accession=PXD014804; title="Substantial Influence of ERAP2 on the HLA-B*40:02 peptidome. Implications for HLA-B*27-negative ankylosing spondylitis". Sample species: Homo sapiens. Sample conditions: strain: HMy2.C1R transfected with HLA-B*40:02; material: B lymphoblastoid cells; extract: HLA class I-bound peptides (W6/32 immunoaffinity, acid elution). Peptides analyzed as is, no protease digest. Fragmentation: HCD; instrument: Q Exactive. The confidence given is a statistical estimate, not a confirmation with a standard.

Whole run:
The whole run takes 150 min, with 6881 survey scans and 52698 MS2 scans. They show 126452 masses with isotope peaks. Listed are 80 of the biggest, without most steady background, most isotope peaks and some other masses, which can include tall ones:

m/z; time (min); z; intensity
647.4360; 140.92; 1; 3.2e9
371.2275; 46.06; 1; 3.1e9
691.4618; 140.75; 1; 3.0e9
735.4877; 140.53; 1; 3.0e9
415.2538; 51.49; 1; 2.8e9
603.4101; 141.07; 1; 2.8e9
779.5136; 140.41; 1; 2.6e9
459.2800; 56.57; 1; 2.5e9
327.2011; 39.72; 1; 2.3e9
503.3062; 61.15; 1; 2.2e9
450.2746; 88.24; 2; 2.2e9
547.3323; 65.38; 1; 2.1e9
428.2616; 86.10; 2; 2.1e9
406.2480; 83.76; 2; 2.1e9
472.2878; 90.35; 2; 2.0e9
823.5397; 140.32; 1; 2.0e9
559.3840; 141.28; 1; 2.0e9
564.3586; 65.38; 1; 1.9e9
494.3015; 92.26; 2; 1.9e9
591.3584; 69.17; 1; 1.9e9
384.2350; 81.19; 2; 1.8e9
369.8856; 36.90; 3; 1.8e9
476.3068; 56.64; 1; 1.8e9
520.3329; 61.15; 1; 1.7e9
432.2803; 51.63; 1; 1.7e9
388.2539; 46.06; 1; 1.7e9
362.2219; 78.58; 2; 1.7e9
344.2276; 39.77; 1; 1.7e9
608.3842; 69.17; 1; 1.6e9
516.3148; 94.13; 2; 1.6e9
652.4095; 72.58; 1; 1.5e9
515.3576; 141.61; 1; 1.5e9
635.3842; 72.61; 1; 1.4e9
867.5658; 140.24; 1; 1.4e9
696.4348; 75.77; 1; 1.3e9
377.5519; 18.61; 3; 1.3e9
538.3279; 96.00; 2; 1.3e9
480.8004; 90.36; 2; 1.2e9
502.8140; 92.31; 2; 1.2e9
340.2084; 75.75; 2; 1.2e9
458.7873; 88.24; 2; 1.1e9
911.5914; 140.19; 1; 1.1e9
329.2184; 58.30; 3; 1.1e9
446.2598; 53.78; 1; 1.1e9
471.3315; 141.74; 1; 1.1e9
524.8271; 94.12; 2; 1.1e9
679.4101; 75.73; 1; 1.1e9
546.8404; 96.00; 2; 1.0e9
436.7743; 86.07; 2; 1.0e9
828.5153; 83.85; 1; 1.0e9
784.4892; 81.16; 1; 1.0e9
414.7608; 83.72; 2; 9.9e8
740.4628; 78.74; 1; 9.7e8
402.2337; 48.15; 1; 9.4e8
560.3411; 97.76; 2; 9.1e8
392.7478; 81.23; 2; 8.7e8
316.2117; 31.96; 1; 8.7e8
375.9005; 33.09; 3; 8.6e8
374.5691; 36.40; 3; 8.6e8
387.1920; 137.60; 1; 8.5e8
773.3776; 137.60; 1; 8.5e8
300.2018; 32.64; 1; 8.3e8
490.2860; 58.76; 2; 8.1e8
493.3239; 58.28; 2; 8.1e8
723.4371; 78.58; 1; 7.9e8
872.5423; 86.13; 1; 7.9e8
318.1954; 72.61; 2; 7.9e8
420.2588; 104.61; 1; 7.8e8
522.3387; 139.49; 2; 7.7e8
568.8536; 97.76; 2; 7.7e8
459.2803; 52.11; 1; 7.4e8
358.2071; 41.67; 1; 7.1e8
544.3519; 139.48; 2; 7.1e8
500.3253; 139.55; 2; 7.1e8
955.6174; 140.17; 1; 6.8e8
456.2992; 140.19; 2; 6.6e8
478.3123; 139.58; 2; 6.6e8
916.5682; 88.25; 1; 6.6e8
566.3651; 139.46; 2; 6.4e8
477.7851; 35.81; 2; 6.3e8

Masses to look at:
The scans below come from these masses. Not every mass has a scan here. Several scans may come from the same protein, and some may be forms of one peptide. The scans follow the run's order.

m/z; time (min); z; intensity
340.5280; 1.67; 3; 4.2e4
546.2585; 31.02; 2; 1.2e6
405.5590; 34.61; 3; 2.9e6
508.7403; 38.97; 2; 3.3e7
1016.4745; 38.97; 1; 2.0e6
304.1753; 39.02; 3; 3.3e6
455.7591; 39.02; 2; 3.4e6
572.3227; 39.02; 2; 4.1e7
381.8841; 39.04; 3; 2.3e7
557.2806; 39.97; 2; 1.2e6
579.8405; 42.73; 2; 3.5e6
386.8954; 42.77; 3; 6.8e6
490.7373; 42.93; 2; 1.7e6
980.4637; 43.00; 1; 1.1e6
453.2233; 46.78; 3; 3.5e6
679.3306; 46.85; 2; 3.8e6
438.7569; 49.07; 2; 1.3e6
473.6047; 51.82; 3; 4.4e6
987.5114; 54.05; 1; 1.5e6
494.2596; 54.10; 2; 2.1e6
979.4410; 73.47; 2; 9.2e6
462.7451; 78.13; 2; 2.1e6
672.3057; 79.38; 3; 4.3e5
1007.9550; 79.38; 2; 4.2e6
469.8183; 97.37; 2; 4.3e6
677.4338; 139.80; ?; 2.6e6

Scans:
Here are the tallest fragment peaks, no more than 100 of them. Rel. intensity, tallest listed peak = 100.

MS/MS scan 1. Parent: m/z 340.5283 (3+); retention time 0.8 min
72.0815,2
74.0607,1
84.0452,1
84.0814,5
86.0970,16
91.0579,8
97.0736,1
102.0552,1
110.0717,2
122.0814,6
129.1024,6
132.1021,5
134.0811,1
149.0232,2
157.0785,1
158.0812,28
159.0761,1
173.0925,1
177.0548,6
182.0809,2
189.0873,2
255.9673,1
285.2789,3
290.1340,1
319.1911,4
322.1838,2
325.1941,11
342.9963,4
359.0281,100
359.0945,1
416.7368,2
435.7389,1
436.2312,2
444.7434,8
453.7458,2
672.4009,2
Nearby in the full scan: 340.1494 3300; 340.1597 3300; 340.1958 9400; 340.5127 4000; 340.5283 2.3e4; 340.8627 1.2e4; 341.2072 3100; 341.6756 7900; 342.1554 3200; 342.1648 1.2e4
Annotated peaks: none made
Assignment: no reliable match

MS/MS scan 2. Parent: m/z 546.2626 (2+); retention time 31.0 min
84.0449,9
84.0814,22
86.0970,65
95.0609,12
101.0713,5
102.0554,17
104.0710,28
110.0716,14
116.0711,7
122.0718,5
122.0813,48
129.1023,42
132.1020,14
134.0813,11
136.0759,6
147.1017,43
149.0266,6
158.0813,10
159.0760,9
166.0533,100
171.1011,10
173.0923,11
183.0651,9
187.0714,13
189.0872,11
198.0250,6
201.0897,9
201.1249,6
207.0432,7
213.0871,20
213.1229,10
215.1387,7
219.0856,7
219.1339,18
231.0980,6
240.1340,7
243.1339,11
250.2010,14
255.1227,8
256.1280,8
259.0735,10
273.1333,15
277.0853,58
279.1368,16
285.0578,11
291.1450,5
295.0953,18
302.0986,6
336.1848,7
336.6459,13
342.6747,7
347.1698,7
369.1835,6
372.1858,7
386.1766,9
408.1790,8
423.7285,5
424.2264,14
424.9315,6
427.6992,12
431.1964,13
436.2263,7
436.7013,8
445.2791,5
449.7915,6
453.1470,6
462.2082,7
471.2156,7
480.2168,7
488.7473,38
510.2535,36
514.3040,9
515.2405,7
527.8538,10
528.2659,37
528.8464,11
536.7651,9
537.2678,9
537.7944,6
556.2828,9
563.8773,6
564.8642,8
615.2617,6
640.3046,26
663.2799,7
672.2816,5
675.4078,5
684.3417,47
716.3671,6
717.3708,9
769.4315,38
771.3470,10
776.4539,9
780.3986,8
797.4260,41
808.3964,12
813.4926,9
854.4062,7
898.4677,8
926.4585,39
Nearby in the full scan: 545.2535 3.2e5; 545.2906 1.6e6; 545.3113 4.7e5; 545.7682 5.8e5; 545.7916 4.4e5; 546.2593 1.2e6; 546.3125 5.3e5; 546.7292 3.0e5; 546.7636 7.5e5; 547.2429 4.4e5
Annotated peaks: {"166.0533": "y1", "86.0970": "imm. L/I", "277.0853": "y2-18", "684.3417": "b6", "797.4260": "b7", "769.4315": "a7", "295.0953": "y2", "102.0554": "imm. E", "187.0714": "b2", "159.0760": "a2", "556.2828": "b5", "84.0449": "imm. E-18", "408.1790": "y3", "780.3986": "b7-17", "342.6747": "b6(2+)", "231.0980": "y2-64", "101.0713": "imm. Q"}
Assignment: GERNVQIEM[Oxidation]
Confidence: secure, 99%
Runners-up: none close

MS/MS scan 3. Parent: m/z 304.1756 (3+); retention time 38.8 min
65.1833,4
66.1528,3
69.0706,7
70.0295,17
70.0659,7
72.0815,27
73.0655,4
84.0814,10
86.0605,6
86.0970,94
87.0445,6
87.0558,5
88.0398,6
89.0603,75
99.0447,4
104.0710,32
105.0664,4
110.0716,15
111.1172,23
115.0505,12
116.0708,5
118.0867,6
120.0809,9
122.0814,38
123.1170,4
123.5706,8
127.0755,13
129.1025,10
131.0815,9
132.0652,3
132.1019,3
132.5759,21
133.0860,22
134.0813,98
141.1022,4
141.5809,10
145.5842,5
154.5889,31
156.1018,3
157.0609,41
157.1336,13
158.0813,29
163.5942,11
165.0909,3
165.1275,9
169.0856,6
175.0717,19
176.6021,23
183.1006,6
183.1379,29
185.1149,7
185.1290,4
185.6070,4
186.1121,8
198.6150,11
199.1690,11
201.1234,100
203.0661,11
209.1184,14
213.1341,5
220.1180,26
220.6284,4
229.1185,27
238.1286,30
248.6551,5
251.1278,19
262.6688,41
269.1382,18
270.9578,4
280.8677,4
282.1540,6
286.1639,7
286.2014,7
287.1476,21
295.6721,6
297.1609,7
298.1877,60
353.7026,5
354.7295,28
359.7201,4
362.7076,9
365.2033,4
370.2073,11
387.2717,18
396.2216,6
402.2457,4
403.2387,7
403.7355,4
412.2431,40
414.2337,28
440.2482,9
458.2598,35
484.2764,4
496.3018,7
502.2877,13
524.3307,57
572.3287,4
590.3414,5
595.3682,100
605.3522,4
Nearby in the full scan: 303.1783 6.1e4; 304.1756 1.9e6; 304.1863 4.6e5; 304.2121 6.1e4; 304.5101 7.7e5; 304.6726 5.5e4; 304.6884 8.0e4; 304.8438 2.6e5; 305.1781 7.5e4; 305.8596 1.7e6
Annotated peaks: {"595.3682": "y5", "86.0970": "imm. L/I", "298.1877": "y5(2+)", "524.3307": "y4", "262.6688": "y4(2+)", "412.2431": "y7(2+)", "354.7295": "y6(2+)", "72.0815": "imm. V", "175.0717": "a2", "387.2717": "y3", "110.0716": "imm. H", "203.0661": "b2", "403.2387": "y7-18(2+)", "88.0398": "imm. D", "118.0867": "y1", "365.2033": "internal AHR"}
Assignment: SDIAHRIV
Confidence: secure, 99%
Runners-up: none close

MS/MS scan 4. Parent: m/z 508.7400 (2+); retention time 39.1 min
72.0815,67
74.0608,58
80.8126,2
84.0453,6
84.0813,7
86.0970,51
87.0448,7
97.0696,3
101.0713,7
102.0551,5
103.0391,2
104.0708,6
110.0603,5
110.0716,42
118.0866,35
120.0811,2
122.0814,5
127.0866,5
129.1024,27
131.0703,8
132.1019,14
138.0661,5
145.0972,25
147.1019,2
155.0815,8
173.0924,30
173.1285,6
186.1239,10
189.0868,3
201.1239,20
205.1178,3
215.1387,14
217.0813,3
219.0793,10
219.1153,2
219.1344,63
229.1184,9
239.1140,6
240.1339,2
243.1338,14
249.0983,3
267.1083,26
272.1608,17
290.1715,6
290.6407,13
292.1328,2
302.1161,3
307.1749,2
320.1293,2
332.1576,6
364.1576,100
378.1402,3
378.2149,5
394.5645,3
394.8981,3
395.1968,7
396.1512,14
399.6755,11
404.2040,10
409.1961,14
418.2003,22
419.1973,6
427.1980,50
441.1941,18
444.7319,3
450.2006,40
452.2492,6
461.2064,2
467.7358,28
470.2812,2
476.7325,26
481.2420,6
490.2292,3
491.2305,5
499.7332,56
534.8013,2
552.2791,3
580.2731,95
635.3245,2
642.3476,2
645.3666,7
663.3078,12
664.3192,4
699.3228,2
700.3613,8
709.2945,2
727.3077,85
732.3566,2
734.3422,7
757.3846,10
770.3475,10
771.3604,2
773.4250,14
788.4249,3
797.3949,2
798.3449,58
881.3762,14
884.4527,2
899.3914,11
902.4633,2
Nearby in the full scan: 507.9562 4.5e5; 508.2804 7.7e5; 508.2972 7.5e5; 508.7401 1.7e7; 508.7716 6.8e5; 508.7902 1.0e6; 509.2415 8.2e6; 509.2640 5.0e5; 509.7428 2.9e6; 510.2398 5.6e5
Annotated peaks: {"364.1576": "b6(2+)", "580.2731": "b5", "727.3077": "b6", "72.0815": "imm. V", "219.1344": "y2", "74.0608": "imm. T", "798.3449": "b7", "499.7332": "precursor-18(2+)", "86.0970": "imm. L/I", "110.0716": "imm. H", "450.2006": "b8(2+)", "118.0866": "y1", "173.0924": "internal AT", "267.1083": "b2", "145.0972": "internal AT-28", "201.1239": "y2-18", "441.1941": "b8-18(2+)", "272.1608": "y3-18", "396.1512": "b3", "215.1387": "internal EI-28", "881.3762": "b8-18", "243.1338": "internal EI", "290.6407": "b5(2+)", "663.3078": "b6-64", "899.3914": "b8", "399.6755": "b7(2+)", "219.0793": "internal AM[Oxidation]", "770.3475": "a7", "155.0815": "internal AT-18", "734.3422": "b7-64", "239.1140": "a2", "290.1715": "y3", "84.0453": "imm. E-18", "419.1973": "y4-18", "491.2305": "b4-18", "102.0551": "imm. E", "302.1161": "internal M[Oxidation]AT-18", "552.2791": "a5", "249.0983": "b2-18", "378.1402": "b3-18", "490.2292": "y5-18", "320.1293": "internal M[Oxidation]AT", "461.2064": "internal EIAM[Oxidation]", "732.3566": "y7-18", "709.2945": "b6-18"}
Assignment: HEEIAM[Oxidation]ATV
Confidence: secure, 99%
Runners-up: none close

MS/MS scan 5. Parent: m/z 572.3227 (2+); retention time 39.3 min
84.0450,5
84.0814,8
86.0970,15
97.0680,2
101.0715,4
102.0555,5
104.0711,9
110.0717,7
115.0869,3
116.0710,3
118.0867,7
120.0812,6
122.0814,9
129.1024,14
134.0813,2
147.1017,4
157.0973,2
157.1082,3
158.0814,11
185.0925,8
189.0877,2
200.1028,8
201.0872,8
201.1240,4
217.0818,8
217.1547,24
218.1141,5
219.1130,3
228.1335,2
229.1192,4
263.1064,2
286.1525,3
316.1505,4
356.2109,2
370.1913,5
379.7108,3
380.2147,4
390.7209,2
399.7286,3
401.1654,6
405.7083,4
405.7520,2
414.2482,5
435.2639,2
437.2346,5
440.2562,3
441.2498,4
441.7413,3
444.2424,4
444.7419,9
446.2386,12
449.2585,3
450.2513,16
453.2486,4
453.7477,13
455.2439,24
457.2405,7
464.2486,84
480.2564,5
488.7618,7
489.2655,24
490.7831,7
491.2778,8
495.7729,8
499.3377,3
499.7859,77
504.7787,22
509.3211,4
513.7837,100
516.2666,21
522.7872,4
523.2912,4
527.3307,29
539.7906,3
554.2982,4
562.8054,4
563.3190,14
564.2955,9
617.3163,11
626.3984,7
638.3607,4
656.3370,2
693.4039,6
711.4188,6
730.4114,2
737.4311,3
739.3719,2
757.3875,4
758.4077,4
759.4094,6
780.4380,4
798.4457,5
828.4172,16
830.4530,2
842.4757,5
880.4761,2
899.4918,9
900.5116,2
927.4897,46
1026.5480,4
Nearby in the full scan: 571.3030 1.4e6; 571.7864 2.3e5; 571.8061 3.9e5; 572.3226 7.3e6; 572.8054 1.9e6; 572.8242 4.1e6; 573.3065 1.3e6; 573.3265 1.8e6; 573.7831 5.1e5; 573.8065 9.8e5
Annotated peaks: {"513.7837": "b9(2+)", "464.2486": "b8(2+)", "927.4897": "b8", "527.3307": "b4", "217.1547": "y2", "455.2439": "b8-18(2+)", "504.7787": "b9-18(2+)", "86.0970": "imm. L/I", "563.3190": "precursor-18(2+)", "617.3163": "y6", "899.4918": "a8", "185.0925": "internal PS", "217.0818": "internal SE", "84.0814": "imm. K-17", "118.0867": "y1", "401.1654": "internal PSSE", "711.4188": "b6", "693.4039": "b6-18", "798.4457": "b7", "84.0450": "imm. E-18", "102.0555": "imm. E", "414.2482": "b3", "316.1505": "internal SEV", "509.3211": "b4-18", "229.1192": "internal EV", "201.1240": "internal EV-28", "1026.5480": "b9", "780.4380": "b7-18", "286.1525": "b2", "399.7286": "b7(2+)", "499.3377": "a4", "157.0973": "internal PS-28", "189.0877": "internal SE-28", "390.7209": "b7-18(2+)", "356.2109": "b6(2+)"}
Assignment: REKLPSSEVV
Confidence: secure, 99%
Runners-up: none close

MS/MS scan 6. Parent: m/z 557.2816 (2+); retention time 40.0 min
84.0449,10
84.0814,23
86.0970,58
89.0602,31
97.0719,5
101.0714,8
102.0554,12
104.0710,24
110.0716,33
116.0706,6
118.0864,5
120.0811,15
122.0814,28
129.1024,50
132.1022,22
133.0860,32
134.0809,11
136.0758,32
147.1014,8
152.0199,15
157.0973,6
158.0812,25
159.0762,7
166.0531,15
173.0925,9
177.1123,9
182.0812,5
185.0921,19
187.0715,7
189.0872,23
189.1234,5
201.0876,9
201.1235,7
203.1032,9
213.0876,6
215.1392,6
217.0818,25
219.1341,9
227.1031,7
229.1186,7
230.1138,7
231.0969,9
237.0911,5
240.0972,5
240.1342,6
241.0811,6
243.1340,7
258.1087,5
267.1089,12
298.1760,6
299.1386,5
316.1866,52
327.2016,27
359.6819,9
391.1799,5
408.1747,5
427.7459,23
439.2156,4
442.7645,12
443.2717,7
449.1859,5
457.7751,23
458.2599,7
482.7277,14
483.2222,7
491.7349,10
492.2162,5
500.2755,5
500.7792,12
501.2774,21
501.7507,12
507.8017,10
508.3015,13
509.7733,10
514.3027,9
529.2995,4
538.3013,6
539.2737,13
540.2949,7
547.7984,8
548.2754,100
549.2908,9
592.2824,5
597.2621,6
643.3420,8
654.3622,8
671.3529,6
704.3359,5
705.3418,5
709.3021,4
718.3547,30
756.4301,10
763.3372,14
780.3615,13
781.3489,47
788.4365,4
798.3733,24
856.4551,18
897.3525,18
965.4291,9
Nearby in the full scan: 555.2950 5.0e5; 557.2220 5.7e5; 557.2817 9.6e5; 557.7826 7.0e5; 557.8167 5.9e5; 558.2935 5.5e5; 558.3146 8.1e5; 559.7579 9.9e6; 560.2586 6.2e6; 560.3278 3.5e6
Annotated peaks: {"548.2754": "precursor-18(2+)", "86.0970": "imm. L/I", "316.1866": "y3", "781.3489": "b7-17", "798.3733": "b7", "132.1022": "y1", "856.4551": "y8", "482.7277": "b9-18(2+)", "780.3615": "b7-18", "102.0554": "imm. E", "491.7349": "b9(2+)", "84.0449": "imm. E-18", "965.4291": "b9-17", "219.1341": "y2", "101.0714": "a1", "483.2222": "b9-17(2+)", "230.1138": "a2", "201.1235": "y2-18", "298.1760": "y3-18", "597.2621": "b5-17", "241.0811": "b2-17", "391.1799": "b7-17(2+)", "258.1087": "b2", "500.2755": "y5", "299.1386": "b5-17(2+)", "240.0972": "b2-18", "439.2156": "b8-18(2+)"}
Assignment: QEAREPSPSL
Confidence: secure, 99%
Runners-up: none close

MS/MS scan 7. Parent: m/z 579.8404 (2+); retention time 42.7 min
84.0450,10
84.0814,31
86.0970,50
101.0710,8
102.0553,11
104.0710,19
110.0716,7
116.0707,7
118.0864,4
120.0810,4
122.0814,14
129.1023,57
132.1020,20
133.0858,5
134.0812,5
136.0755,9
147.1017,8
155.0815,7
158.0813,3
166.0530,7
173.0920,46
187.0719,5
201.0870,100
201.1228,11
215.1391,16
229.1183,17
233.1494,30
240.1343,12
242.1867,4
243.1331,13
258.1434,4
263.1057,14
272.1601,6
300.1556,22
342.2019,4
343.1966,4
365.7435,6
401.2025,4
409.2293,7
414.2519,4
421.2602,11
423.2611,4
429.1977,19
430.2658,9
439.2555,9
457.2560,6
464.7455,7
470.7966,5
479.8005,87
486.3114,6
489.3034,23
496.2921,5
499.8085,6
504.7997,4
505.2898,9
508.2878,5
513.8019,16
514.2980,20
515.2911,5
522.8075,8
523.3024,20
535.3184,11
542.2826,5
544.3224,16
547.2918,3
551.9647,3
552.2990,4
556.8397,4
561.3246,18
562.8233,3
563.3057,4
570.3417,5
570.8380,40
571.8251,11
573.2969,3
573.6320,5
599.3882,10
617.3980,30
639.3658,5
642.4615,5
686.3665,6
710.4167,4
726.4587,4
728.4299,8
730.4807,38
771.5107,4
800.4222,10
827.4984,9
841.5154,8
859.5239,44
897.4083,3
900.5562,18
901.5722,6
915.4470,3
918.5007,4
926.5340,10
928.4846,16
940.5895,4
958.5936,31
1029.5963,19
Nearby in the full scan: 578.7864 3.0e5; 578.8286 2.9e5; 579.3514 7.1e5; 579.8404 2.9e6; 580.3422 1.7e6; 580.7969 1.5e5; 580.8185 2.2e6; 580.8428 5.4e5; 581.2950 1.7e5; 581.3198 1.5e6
Annotated peaks: {"201.0870": "b2", "479.8005": "y9(2+)", "86.0970": "imm. L/I", "173.0920": "a2", "859.5239": "y8", "570.8380": "precursor-18(2+)", "730.4807": "y7", "84.0814": "imm. K-17", "958.5936": "y9", "617.3980": "y6", "233.1494": "y2", "489.3034": "y5", "300.1556": "b3", "132.1020": "y1", "514.2980": "b10(2+)", "429.1977": "b4", "229.1183": "internal EV", "544.3224": "y10(2+)", "215.1391": "y2-18", "243.1331": "internal EL", "102.0553": "imm. E", "421.2602": "y8-18(2+)", "201.1228": "internal EV-28", "535.3184": "y10-18(2+)", "926.5340": "b9", "599.3882": "y6-18", "84.0450": "imm. E-18", "505.2898": "b10-18(2+)", "430.2658": "y8(2+)", "841.5154": "y8-18", "365.7435": "y7(2+)", "272.1601": "a3", "470.7966": "y9-18(2+)", "542.2826": "b5", "343.1966": "y4-18", "242.1867": "internal LK", "940.5895": "y9-18", "342.2019": "internal VEL", "401.2025": "a4"}
Assignment: AEVELKKGATL
Confidence: secure, 99%
Runners-up: none close

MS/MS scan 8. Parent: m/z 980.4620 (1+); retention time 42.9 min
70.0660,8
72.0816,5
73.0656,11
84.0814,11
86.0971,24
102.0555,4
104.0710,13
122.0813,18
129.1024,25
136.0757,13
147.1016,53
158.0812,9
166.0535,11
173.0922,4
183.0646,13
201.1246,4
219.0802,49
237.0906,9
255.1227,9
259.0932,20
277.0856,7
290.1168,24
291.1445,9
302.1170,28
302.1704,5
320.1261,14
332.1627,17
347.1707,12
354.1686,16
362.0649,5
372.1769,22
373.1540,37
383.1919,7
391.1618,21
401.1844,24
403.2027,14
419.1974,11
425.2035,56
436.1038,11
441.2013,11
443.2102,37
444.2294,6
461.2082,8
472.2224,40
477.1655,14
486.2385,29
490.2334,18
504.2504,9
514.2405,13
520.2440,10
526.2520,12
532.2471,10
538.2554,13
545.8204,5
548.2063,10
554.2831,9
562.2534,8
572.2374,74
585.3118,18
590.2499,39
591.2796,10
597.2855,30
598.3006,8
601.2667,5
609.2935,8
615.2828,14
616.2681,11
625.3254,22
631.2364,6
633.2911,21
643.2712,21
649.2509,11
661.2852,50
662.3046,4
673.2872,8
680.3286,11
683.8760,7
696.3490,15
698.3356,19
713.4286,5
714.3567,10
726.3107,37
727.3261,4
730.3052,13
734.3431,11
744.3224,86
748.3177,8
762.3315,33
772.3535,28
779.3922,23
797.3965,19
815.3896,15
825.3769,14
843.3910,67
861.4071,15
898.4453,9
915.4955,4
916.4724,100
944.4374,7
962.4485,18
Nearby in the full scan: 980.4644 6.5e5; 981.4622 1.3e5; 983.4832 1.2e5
Annotated peaks: {"744.3224": "b7-18", "572.2374": "b5-18", "843.3910": "b8-18", "425.2035": "b4-18", "661.2852": "b6", "590.2499": "b5", "443.2102": "b4", "762.3315": "b7", "597.2855": "b6-64", "302.1170": "internal M[Oxidation]AT-18", "290.1168": "internal AM[Oxidation]A", "86.0971": "imm. L/I", "372.1769": "b3", "643.2712": "b6-18", "633.2911": "a6", "259.0932": "b2", "698.3356": "b7-64", "962.4485": "precursor-18", "332.1627": "internal IAM[Oxidation]", "861.4071": "b8", "320.1261": "internal M[Oxidation]AT", "403.2027": "internal IAM[Oxidation]A", "538.2554": "y5", "526.2520": "b5-64", "419.1974": "internal M[Oxidation]ATV", "734.3431": "a7", "520.2440": "y5-18", "591.2796": "y6-18", "562.2534": "a5", "609.2935": "y6", "461.2082": "internal EIAM[Oxidation]", "302.1704": "y3-18", "72.0816": "imm. V", "102.0555": "a1", "201.1246": "y2-18"}
Assignment: EEIAM[Oxidation]ATVT
Confidence: secure, 99%
Runners-up: none close

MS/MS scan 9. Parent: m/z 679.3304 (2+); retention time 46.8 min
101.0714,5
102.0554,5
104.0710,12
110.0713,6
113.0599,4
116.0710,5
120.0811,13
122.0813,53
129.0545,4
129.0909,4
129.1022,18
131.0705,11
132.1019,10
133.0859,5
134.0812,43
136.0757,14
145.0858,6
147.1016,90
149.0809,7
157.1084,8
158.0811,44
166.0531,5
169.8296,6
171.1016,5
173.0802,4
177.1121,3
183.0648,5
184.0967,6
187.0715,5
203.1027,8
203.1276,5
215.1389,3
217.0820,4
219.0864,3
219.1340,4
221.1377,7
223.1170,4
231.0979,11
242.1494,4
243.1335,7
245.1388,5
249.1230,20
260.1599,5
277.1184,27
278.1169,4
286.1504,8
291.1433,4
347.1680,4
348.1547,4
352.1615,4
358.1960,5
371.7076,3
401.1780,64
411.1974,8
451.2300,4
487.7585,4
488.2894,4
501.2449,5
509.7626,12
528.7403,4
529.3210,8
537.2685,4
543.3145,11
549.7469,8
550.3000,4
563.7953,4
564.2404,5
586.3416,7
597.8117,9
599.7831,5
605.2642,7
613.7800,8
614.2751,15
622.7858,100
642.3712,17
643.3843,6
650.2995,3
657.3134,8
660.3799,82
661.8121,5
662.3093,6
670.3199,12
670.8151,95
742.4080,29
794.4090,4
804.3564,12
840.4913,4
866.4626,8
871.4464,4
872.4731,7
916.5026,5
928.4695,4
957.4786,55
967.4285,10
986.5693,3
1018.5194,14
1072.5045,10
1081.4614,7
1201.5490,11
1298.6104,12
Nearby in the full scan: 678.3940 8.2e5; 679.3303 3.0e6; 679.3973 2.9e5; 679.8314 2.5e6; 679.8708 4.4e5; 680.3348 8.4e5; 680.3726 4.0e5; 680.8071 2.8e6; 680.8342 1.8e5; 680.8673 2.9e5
Annotated peaks: {"670.8151": "precursor-17(2+)", "401.1780": "b3", "957.4786": "y7", "136.0757": "imm. Y", "804.3564": "b6-17", "670.3199": "precursor-18(2+)", "1201.5490": "y9", "132.1019": "y1", "967.4285": "b7-17", "1072.5045": "y8", "613.7800": "b9(2+)", "411.1974": "b6(2+)", "286.1504": "b2", "549.7469": "b8(2+)", "1081.4614": "b8-17", "243.1335": "y2-17", "605.2642": "b9-17(2+)", "102.0554": "imm. E", "101.0714": "imm. Q", "260.1599": "y2", "564.2404": "b4", "242.1494": "y2-18", "537.2685": "y4", "794.4090": "y6"}
Assignment: REDYTRYNQL
Confidence: secure, 99%
Runners-up: none close

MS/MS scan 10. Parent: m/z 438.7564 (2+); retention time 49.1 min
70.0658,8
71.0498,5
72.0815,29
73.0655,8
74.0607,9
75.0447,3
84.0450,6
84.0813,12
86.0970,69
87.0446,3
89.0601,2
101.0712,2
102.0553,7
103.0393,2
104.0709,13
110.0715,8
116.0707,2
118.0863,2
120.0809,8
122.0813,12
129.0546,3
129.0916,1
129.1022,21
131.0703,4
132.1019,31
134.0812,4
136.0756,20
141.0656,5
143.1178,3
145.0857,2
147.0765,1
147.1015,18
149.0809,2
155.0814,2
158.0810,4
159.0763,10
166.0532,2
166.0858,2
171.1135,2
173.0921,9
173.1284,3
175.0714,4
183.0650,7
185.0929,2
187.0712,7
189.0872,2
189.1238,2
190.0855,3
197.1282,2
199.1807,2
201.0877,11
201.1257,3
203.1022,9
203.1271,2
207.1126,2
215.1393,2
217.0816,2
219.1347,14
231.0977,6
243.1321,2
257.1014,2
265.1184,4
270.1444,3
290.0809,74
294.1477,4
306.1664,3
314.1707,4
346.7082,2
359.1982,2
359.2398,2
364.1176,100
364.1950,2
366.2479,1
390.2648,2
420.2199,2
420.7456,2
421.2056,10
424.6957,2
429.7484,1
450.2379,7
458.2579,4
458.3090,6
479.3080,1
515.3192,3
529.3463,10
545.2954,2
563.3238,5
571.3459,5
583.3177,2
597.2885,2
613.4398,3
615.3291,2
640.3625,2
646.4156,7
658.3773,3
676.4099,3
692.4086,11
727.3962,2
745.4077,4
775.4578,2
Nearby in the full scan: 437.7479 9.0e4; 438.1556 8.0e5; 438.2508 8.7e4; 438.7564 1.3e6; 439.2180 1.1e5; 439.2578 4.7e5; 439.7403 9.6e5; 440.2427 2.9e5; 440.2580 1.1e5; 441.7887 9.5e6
Annotated peaks: {"86.0970": "imm. L/I", "132.1019": "y1", "72.0815": "imm. V", "219.1347": "y2", "84.0813": "imm. K-17", "203.1022": "a2", "74.0607": "a1", "102.0553": "imm. E", "646.4156": "y6", "84.0450": "imm. E-18", "231.0977": "b2", "571.3459": "b5", "745.4077": "b7", "458.2579": "b4", "201.1257": "y2-18", "658.3773": "b6", "306.1664": "y3", "727.3962": "b7-18", "640.3625": "b6-18", "775.4578": "y7", "429.7484": "precursor-18(2+)"}
Assignment: TEKVISSL
Confidence: probable, 95%
Runners-up: none close

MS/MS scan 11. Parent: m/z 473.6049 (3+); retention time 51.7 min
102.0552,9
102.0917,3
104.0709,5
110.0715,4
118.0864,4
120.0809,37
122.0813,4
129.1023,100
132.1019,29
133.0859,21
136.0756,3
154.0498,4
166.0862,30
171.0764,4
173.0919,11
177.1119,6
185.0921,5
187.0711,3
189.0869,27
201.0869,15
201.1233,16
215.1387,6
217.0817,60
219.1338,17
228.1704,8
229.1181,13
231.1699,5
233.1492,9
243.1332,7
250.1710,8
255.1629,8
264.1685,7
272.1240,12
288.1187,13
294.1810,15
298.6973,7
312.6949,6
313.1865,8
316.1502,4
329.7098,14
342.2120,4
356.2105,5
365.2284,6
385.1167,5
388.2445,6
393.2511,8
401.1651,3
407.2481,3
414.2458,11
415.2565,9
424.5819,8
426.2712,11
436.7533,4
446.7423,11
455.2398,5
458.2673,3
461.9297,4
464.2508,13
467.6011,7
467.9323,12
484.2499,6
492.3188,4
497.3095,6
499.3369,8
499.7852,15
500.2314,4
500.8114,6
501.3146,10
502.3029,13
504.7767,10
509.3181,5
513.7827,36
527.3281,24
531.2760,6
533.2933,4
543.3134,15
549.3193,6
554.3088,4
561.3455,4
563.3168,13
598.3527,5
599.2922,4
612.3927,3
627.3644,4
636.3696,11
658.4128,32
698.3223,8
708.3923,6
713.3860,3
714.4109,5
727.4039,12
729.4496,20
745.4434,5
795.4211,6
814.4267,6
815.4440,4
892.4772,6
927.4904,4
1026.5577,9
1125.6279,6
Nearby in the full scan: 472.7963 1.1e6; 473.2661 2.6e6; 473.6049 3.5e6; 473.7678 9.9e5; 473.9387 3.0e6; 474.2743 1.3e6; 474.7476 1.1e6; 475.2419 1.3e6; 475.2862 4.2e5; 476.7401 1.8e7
Against scan 5, this peptide measures about 275.16 Da heavier. Recurring here: scan 5's b3, b4, b6(2+), b8, b8(2+), b9 and b9(2+). Moved by the same mass: scan 5's y1 to 393.2511 (y3 here), y2 to 492.3188 (y4 here), y6 to 892.4772 (y8 here).
Annotated peaks: {"120.0809": "imm. F", "513.7827": "b9(2+)", "166.0862": "y1", "527.3281": "b4", "294.1810": "y2", "464.2508": "b8(2+)", "563.3168": "b10(2+)", "272.1240": "internal PSS", "467.9323": "precursor-17(3+)", "446.7423": "y8(2+)", "426.2712": "internal KLPS", "414.2458": "b3", "504.7767": "b9-18(2+)", "102.0552": "imm. E", "1026.5577": "b9", "499.3369": "a4", "255.1629": "b4-18(2+)", "393.2511": "y3", "467.6011": "precursor-18(3+)", "264.1685": "b4(2+)", "312.6949": "b5(2+)", "708.3923": "y6", "1125.6279": "b10", "795.4211": "y7", "892.4772": "y8", "455.2398": "b8-18(2+)", "509.3181": "b4-18", "356.2105": "b6(2+)", "492.3188": "y4", "627.3644": "b11(2+)", "316.1502": "internal SEV", "500.2314": "internal PSSEV", "927.4904": "b8", "554.3088": "b10-18(2+)", "401.1651": "internal PSSE"}
Assignment: REKLPSSEVVKF
Confidence: secure, 99%
Runners-up: none close

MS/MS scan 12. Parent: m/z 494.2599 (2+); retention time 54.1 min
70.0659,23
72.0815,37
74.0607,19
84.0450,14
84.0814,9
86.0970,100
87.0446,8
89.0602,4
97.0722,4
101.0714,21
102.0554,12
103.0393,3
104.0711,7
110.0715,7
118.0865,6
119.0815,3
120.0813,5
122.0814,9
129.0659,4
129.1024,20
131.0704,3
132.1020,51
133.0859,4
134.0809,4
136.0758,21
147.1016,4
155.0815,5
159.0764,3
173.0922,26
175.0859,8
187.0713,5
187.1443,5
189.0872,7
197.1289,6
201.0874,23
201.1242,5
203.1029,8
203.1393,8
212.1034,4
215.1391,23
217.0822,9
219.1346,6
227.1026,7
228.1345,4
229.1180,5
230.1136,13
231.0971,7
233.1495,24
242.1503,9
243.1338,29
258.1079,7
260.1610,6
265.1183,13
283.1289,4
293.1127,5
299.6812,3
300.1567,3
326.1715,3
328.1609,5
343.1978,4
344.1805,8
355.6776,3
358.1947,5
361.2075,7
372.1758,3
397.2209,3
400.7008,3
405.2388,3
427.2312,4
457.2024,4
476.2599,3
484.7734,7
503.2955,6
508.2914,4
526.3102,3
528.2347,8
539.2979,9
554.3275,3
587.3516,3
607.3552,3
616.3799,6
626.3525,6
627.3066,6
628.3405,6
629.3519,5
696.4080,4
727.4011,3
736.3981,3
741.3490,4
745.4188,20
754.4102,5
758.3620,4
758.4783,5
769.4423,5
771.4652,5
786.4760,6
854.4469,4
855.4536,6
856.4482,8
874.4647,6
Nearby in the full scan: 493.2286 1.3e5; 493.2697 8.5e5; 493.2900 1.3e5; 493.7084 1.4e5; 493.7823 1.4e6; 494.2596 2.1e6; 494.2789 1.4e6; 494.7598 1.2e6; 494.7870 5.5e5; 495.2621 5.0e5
Annotated peaks: {"86.0970": "imm. L/I", "132.1020": "y1", "72.0815": "imm. V", "243.1338": "y2-17", "173.0922": "a2", "201.0874": "b2", "101.0714": "imm. Q", "74.0607": "imm. T", "84.0450": "imm. E-18", "230.1136": "a3", "102.0554": "imm. E", "242.1503": "y2-18", "344.1805": "y3-17", "528.2347": "b6", "258.1079": "b3", "361.2075": "y3", "627.3066": "b7", "260.1610": "y2", "328.1609": "internal GAQA", "457.2024": "b5", "343.1978": "y3-18"}
Assignment: AEGAQAVTQL
Confidence: secure, 99%
Runners-up: none close

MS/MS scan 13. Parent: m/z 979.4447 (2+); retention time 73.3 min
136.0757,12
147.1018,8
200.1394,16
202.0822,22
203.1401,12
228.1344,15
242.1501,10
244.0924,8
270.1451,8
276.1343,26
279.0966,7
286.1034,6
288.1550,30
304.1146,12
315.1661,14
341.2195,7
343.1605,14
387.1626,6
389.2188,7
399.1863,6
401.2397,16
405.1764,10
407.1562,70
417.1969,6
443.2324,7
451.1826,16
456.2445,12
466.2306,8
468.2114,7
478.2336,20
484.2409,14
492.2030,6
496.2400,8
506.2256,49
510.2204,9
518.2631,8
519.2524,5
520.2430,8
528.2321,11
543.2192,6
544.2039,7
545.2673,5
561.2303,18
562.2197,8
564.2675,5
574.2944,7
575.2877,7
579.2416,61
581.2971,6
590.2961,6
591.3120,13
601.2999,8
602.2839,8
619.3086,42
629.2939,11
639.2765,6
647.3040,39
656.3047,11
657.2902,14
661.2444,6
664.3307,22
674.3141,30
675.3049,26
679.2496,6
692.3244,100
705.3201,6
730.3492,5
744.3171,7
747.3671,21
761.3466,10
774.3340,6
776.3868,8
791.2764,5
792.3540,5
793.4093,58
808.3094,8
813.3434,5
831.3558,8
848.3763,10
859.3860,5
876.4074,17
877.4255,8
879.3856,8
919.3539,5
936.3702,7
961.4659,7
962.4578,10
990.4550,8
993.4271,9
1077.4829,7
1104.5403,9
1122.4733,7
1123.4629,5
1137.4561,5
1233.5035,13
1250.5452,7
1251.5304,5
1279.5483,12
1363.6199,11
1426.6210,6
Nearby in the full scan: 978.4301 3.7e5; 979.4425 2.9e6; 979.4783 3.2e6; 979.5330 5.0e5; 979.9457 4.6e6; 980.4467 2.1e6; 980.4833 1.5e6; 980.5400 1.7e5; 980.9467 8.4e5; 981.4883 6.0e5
Annotated peaks: {"407.1562": "b3", "506.2256": "b4", "619.3086": "b5", "747.3671": "b6", "478.2336": "a4", "876.4074": "b7", "315.1661": "internal SNI", "343.1605": "internal DQV", "591.3120": "a5", "456.2445": "internal DQVL", "203.1401": "y2", "136.0757": "imm. Y", "1279.5483": "b11", "962.4578": "a8", "990.4550": "b8", "602.2839": "b5-17", "601.2999": "b5-18", "279.0966": "b2", "1077.4829": "b9", "341.2195": "internal QVL", "1426.6210": "b12", "859.3860": "b7-17", "730.3492": "b6-17"}
Assignment: YDQVLQENSSDFQSNIA
Confidence: secure, 99%
Runners-up: none close
Likely also present: GEPSLYNSL, charge 1, m/z 979.48; its peaks: b5 484.2409, y4 496.2400, b6 647.3040, b7 761.3466, y7 793.4093, b8 848.3763

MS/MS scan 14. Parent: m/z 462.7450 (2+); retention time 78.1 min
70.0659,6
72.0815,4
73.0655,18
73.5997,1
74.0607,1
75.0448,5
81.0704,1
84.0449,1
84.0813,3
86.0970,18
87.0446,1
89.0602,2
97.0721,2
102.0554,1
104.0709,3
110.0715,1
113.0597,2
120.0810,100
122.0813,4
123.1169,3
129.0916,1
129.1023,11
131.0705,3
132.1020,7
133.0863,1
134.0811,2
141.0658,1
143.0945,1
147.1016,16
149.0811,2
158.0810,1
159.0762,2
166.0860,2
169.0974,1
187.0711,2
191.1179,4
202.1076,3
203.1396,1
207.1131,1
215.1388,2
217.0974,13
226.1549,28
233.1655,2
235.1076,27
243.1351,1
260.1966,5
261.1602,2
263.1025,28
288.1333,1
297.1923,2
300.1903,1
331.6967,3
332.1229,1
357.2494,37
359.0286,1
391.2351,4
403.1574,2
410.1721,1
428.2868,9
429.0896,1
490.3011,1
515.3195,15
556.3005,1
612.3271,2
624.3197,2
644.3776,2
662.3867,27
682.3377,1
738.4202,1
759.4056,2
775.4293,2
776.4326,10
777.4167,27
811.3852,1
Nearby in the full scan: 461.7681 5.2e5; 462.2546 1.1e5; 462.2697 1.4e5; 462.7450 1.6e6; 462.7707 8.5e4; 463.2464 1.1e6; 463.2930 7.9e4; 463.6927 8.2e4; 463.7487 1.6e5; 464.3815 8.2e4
Annotated peaks: {"120.0810": "imm. F", "357.2494": "y3", "226.1549": "internal PK", "263.1025": "b2", "235.1076": "a2", "662.3867": "y6", "777.4167": "y7", "86.0970": "imm. L/I", "515.3195": "y5", "428.2868": "y4", "132.1020": "y1", "70.0659": "imm. P", "260.1966": "y2", "331.6967": "y6(2+)", "84.0813": "imm. K-17", "759.4056": "y7-18", "297.1923": "internal APK", "644.3776": "y6-18", "159.0762": "internal SA", "410.1721": "b3", "169.0974": "internal AP", "141.0658": "internal SA-18"}
Assignment: FDFSAPKI
Confidence: secure, 99%
Runners-up: none close

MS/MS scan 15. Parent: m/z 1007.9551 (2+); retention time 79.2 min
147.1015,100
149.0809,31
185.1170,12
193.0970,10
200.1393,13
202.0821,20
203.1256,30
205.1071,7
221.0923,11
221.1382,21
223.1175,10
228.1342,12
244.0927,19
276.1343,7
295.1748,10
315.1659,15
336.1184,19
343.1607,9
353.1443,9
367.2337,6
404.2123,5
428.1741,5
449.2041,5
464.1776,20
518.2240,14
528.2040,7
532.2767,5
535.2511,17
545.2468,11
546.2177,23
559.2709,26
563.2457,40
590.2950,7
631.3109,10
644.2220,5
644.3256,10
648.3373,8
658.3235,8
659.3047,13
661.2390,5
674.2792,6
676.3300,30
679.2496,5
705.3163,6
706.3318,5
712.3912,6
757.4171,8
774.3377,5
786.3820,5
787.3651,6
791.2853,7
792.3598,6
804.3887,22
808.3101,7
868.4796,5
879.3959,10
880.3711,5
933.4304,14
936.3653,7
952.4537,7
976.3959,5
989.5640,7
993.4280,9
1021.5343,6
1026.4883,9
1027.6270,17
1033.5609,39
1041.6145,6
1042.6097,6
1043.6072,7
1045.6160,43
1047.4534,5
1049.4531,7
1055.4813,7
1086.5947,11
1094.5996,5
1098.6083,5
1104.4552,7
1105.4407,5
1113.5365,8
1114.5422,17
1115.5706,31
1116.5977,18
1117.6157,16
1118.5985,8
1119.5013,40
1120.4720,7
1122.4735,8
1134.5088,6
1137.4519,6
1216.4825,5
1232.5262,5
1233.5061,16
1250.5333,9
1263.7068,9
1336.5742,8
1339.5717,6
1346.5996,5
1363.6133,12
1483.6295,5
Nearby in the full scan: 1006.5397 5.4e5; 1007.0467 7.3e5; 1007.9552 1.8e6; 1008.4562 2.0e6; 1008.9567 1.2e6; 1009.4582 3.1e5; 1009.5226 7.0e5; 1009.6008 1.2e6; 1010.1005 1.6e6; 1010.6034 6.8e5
Compared with scan 13, this peptide measures about 57.02 Da heavier. Shifted by that mass: scan 13's b2 to 336.1184 (b3 here), b3 to 464.1776 (b4 here), b4 to 563.2457 (b5 here), b5 to 676.3300 (b6 here), b6 to 804.3887 (b7 here).
Annotated peaks: {"563.2457": "b5", "676.3300": "b6", "546.2177": "b5-17", "804.3887": "b7", "464.1776": "b4", "336.1184": "b3", "535.2511": "a5", "315.1659": "internal SNI", "933.4304": "b8", "659.3047": "b6-17", "221.0923": "b2", "193.0970": "a2", "343.1607": "internal DQV", "648.3373": "a6", "658.3235": "b6-18", "1336.5742": "b12", "787.3651": "b7-17", "1339.5717": "y12", "1134.5088": "b10", "1483.6295": "b13", "532.2767": "y5", "404.2123": "y4", "786.3820": "b7-18"}
Assignment: GYDQVLQENSSDFQSNIA
Confidence: secure, 99%
Runners-up: none close

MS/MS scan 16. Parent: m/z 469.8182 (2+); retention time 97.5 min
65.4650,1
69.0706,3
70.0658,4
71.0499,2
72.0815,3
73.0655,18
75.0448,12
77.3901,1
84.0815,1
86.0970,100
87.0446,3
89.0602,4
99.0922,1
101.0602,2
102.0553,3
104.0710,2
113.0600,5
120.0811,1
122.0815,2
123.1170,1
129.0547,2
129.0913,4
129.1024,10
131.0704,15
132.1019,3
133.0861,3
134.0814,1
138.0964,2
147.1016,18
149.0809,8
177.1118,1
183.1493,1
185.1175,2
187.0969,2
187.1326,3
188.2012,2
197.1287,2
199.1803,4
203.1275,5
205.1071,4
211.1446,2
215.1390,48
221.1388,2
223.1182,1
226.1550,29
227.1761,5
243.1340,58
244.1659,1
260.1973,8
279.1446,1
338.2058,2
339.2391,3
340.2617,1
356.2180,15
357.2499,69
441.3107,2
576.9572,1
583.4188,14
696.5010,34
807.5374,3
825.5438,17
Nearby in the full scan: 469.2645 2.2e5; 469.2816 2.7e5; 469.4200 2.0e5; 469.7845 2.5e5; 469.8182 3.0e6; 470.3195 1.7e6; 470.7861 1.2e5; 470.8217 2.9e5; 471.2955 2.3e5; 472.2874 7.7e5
Annotated peaks: {"86.0970": "imm. L/I", "357.2499": "y3", "243.1340": "b2", "215.1390": "a2", "696.5010": "y6", "226.1550": "internal PK", "825.5438": "y7", "356.2180": "b3", "583.4188": "y5", "260.1973": "y2", "227.1761": "internal LL", "199.1803": "internal LL-28", "70.0658": "imm. P", "339.2391": "y3-18", "132.1019": "y1", "807.5374": "b7", "102.0553": "imm. E", "338.2058": "b3-18", "211.1446": "internal LP", "84.0815": "imm. K-17", "340.2617": "internal LLL", "183.1493": "internal LP-28"}
Assignment: IELLLPKL
Confidence: secure, 99%
Runners-up: none close

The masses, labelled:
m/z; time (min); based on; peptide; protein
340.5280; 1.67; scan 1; no label; -
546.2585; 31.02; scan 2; GERNVQIEM[Oxidation]; PSMB8
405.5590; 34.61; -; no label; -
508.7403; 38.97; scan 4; HEEIAM[Oxidation]ATV; ALDOA
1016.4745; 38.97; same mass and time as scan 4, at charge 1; HEEIAM[Oxidation]ATV; ALDOA
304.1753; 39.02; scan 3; SDIAHRIV; ALDOA
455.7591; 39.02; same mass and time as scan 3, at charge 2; SDIAHRIV; ALDOA
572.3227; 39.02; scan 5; REKLPSSEVV; TIFA
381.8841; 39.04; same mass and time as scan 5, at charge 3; REKLPSSEVV; TIFA
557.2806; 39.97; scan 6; QEAREPSPSL; VPS13A
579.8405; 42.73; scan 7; AEVELKKGATL; PKM
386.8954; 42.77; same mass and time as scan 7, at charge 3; AEVELKKGATL; PKM
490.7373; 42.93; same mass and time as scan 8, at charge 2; EEIAM[Oxidation]ATVT; ALDOA (or a close relative)
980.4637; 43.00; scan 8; EEIAM[Oxidation]ATVT; ALDOA (or a close relative)
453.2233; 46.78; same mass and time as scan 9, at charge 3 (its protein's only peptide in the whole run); REDYTRYNQL; IMP3 (rests on one peptide)
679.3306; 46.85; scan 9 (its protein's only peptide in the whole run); REDYTRYNQL; IMP3 (rests on one peptide)
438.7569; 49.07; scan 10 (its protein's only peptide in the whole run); TEKVISSL; KIF15 (rests on one peptide)
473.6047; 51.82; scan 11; REKLPSSEVVKF; TIFA
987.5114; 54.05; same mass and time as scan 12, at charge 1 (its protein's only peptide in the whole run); AEGAQAVTQL; AP3D1 (rests on one peptide)
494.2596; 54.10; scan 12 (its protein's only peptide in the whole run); AEGAQAVTQL; AP3D1 (rests on one peptide)
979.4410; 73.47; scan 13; YDQVLQENSSDFQSNIA; HNRNPH1
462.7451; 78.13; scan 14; FDFSAPKI; VPS13A
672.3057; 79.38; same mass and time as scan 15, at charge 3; GYDQVLQENSSDFQSNIA; HNRNPH1
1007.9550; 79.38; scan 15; GYDQVLQENSSDFQSNIA; HNRNPH1
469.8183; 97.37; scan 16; IELLLPKL; STAT2
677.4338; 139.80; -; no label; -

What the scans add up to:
- Scans 3, 4 and 8: 3 peptides of Fructose-bisphosphate aldolase A (ALDOA, P04075). These scans cover residues 17-24 and 246-255 of its 364 residues. 1 of the peptides could also come from a close relative.
- Scans 5 and 11: 2 peptides of TRAF-interacting protein with FHA domain-containing protein A (TIFA, Q96CG3). These scans cover residues 38-49 of its 184 residues.
- Scans 6 and 14: 2 peptides of Intermembrane lipid transfer protein VPS13A (VPS13A, Q96RL7). These scans cover residues 270-277 and 3165-3174 of its 3174 residues.
- Scans 13 and 15: 2 peptides of Heterogeneous nuclear ribonucleoprotein H (HNRNPH1, P31943). These scans cover residues 432-449 of its 449 residues.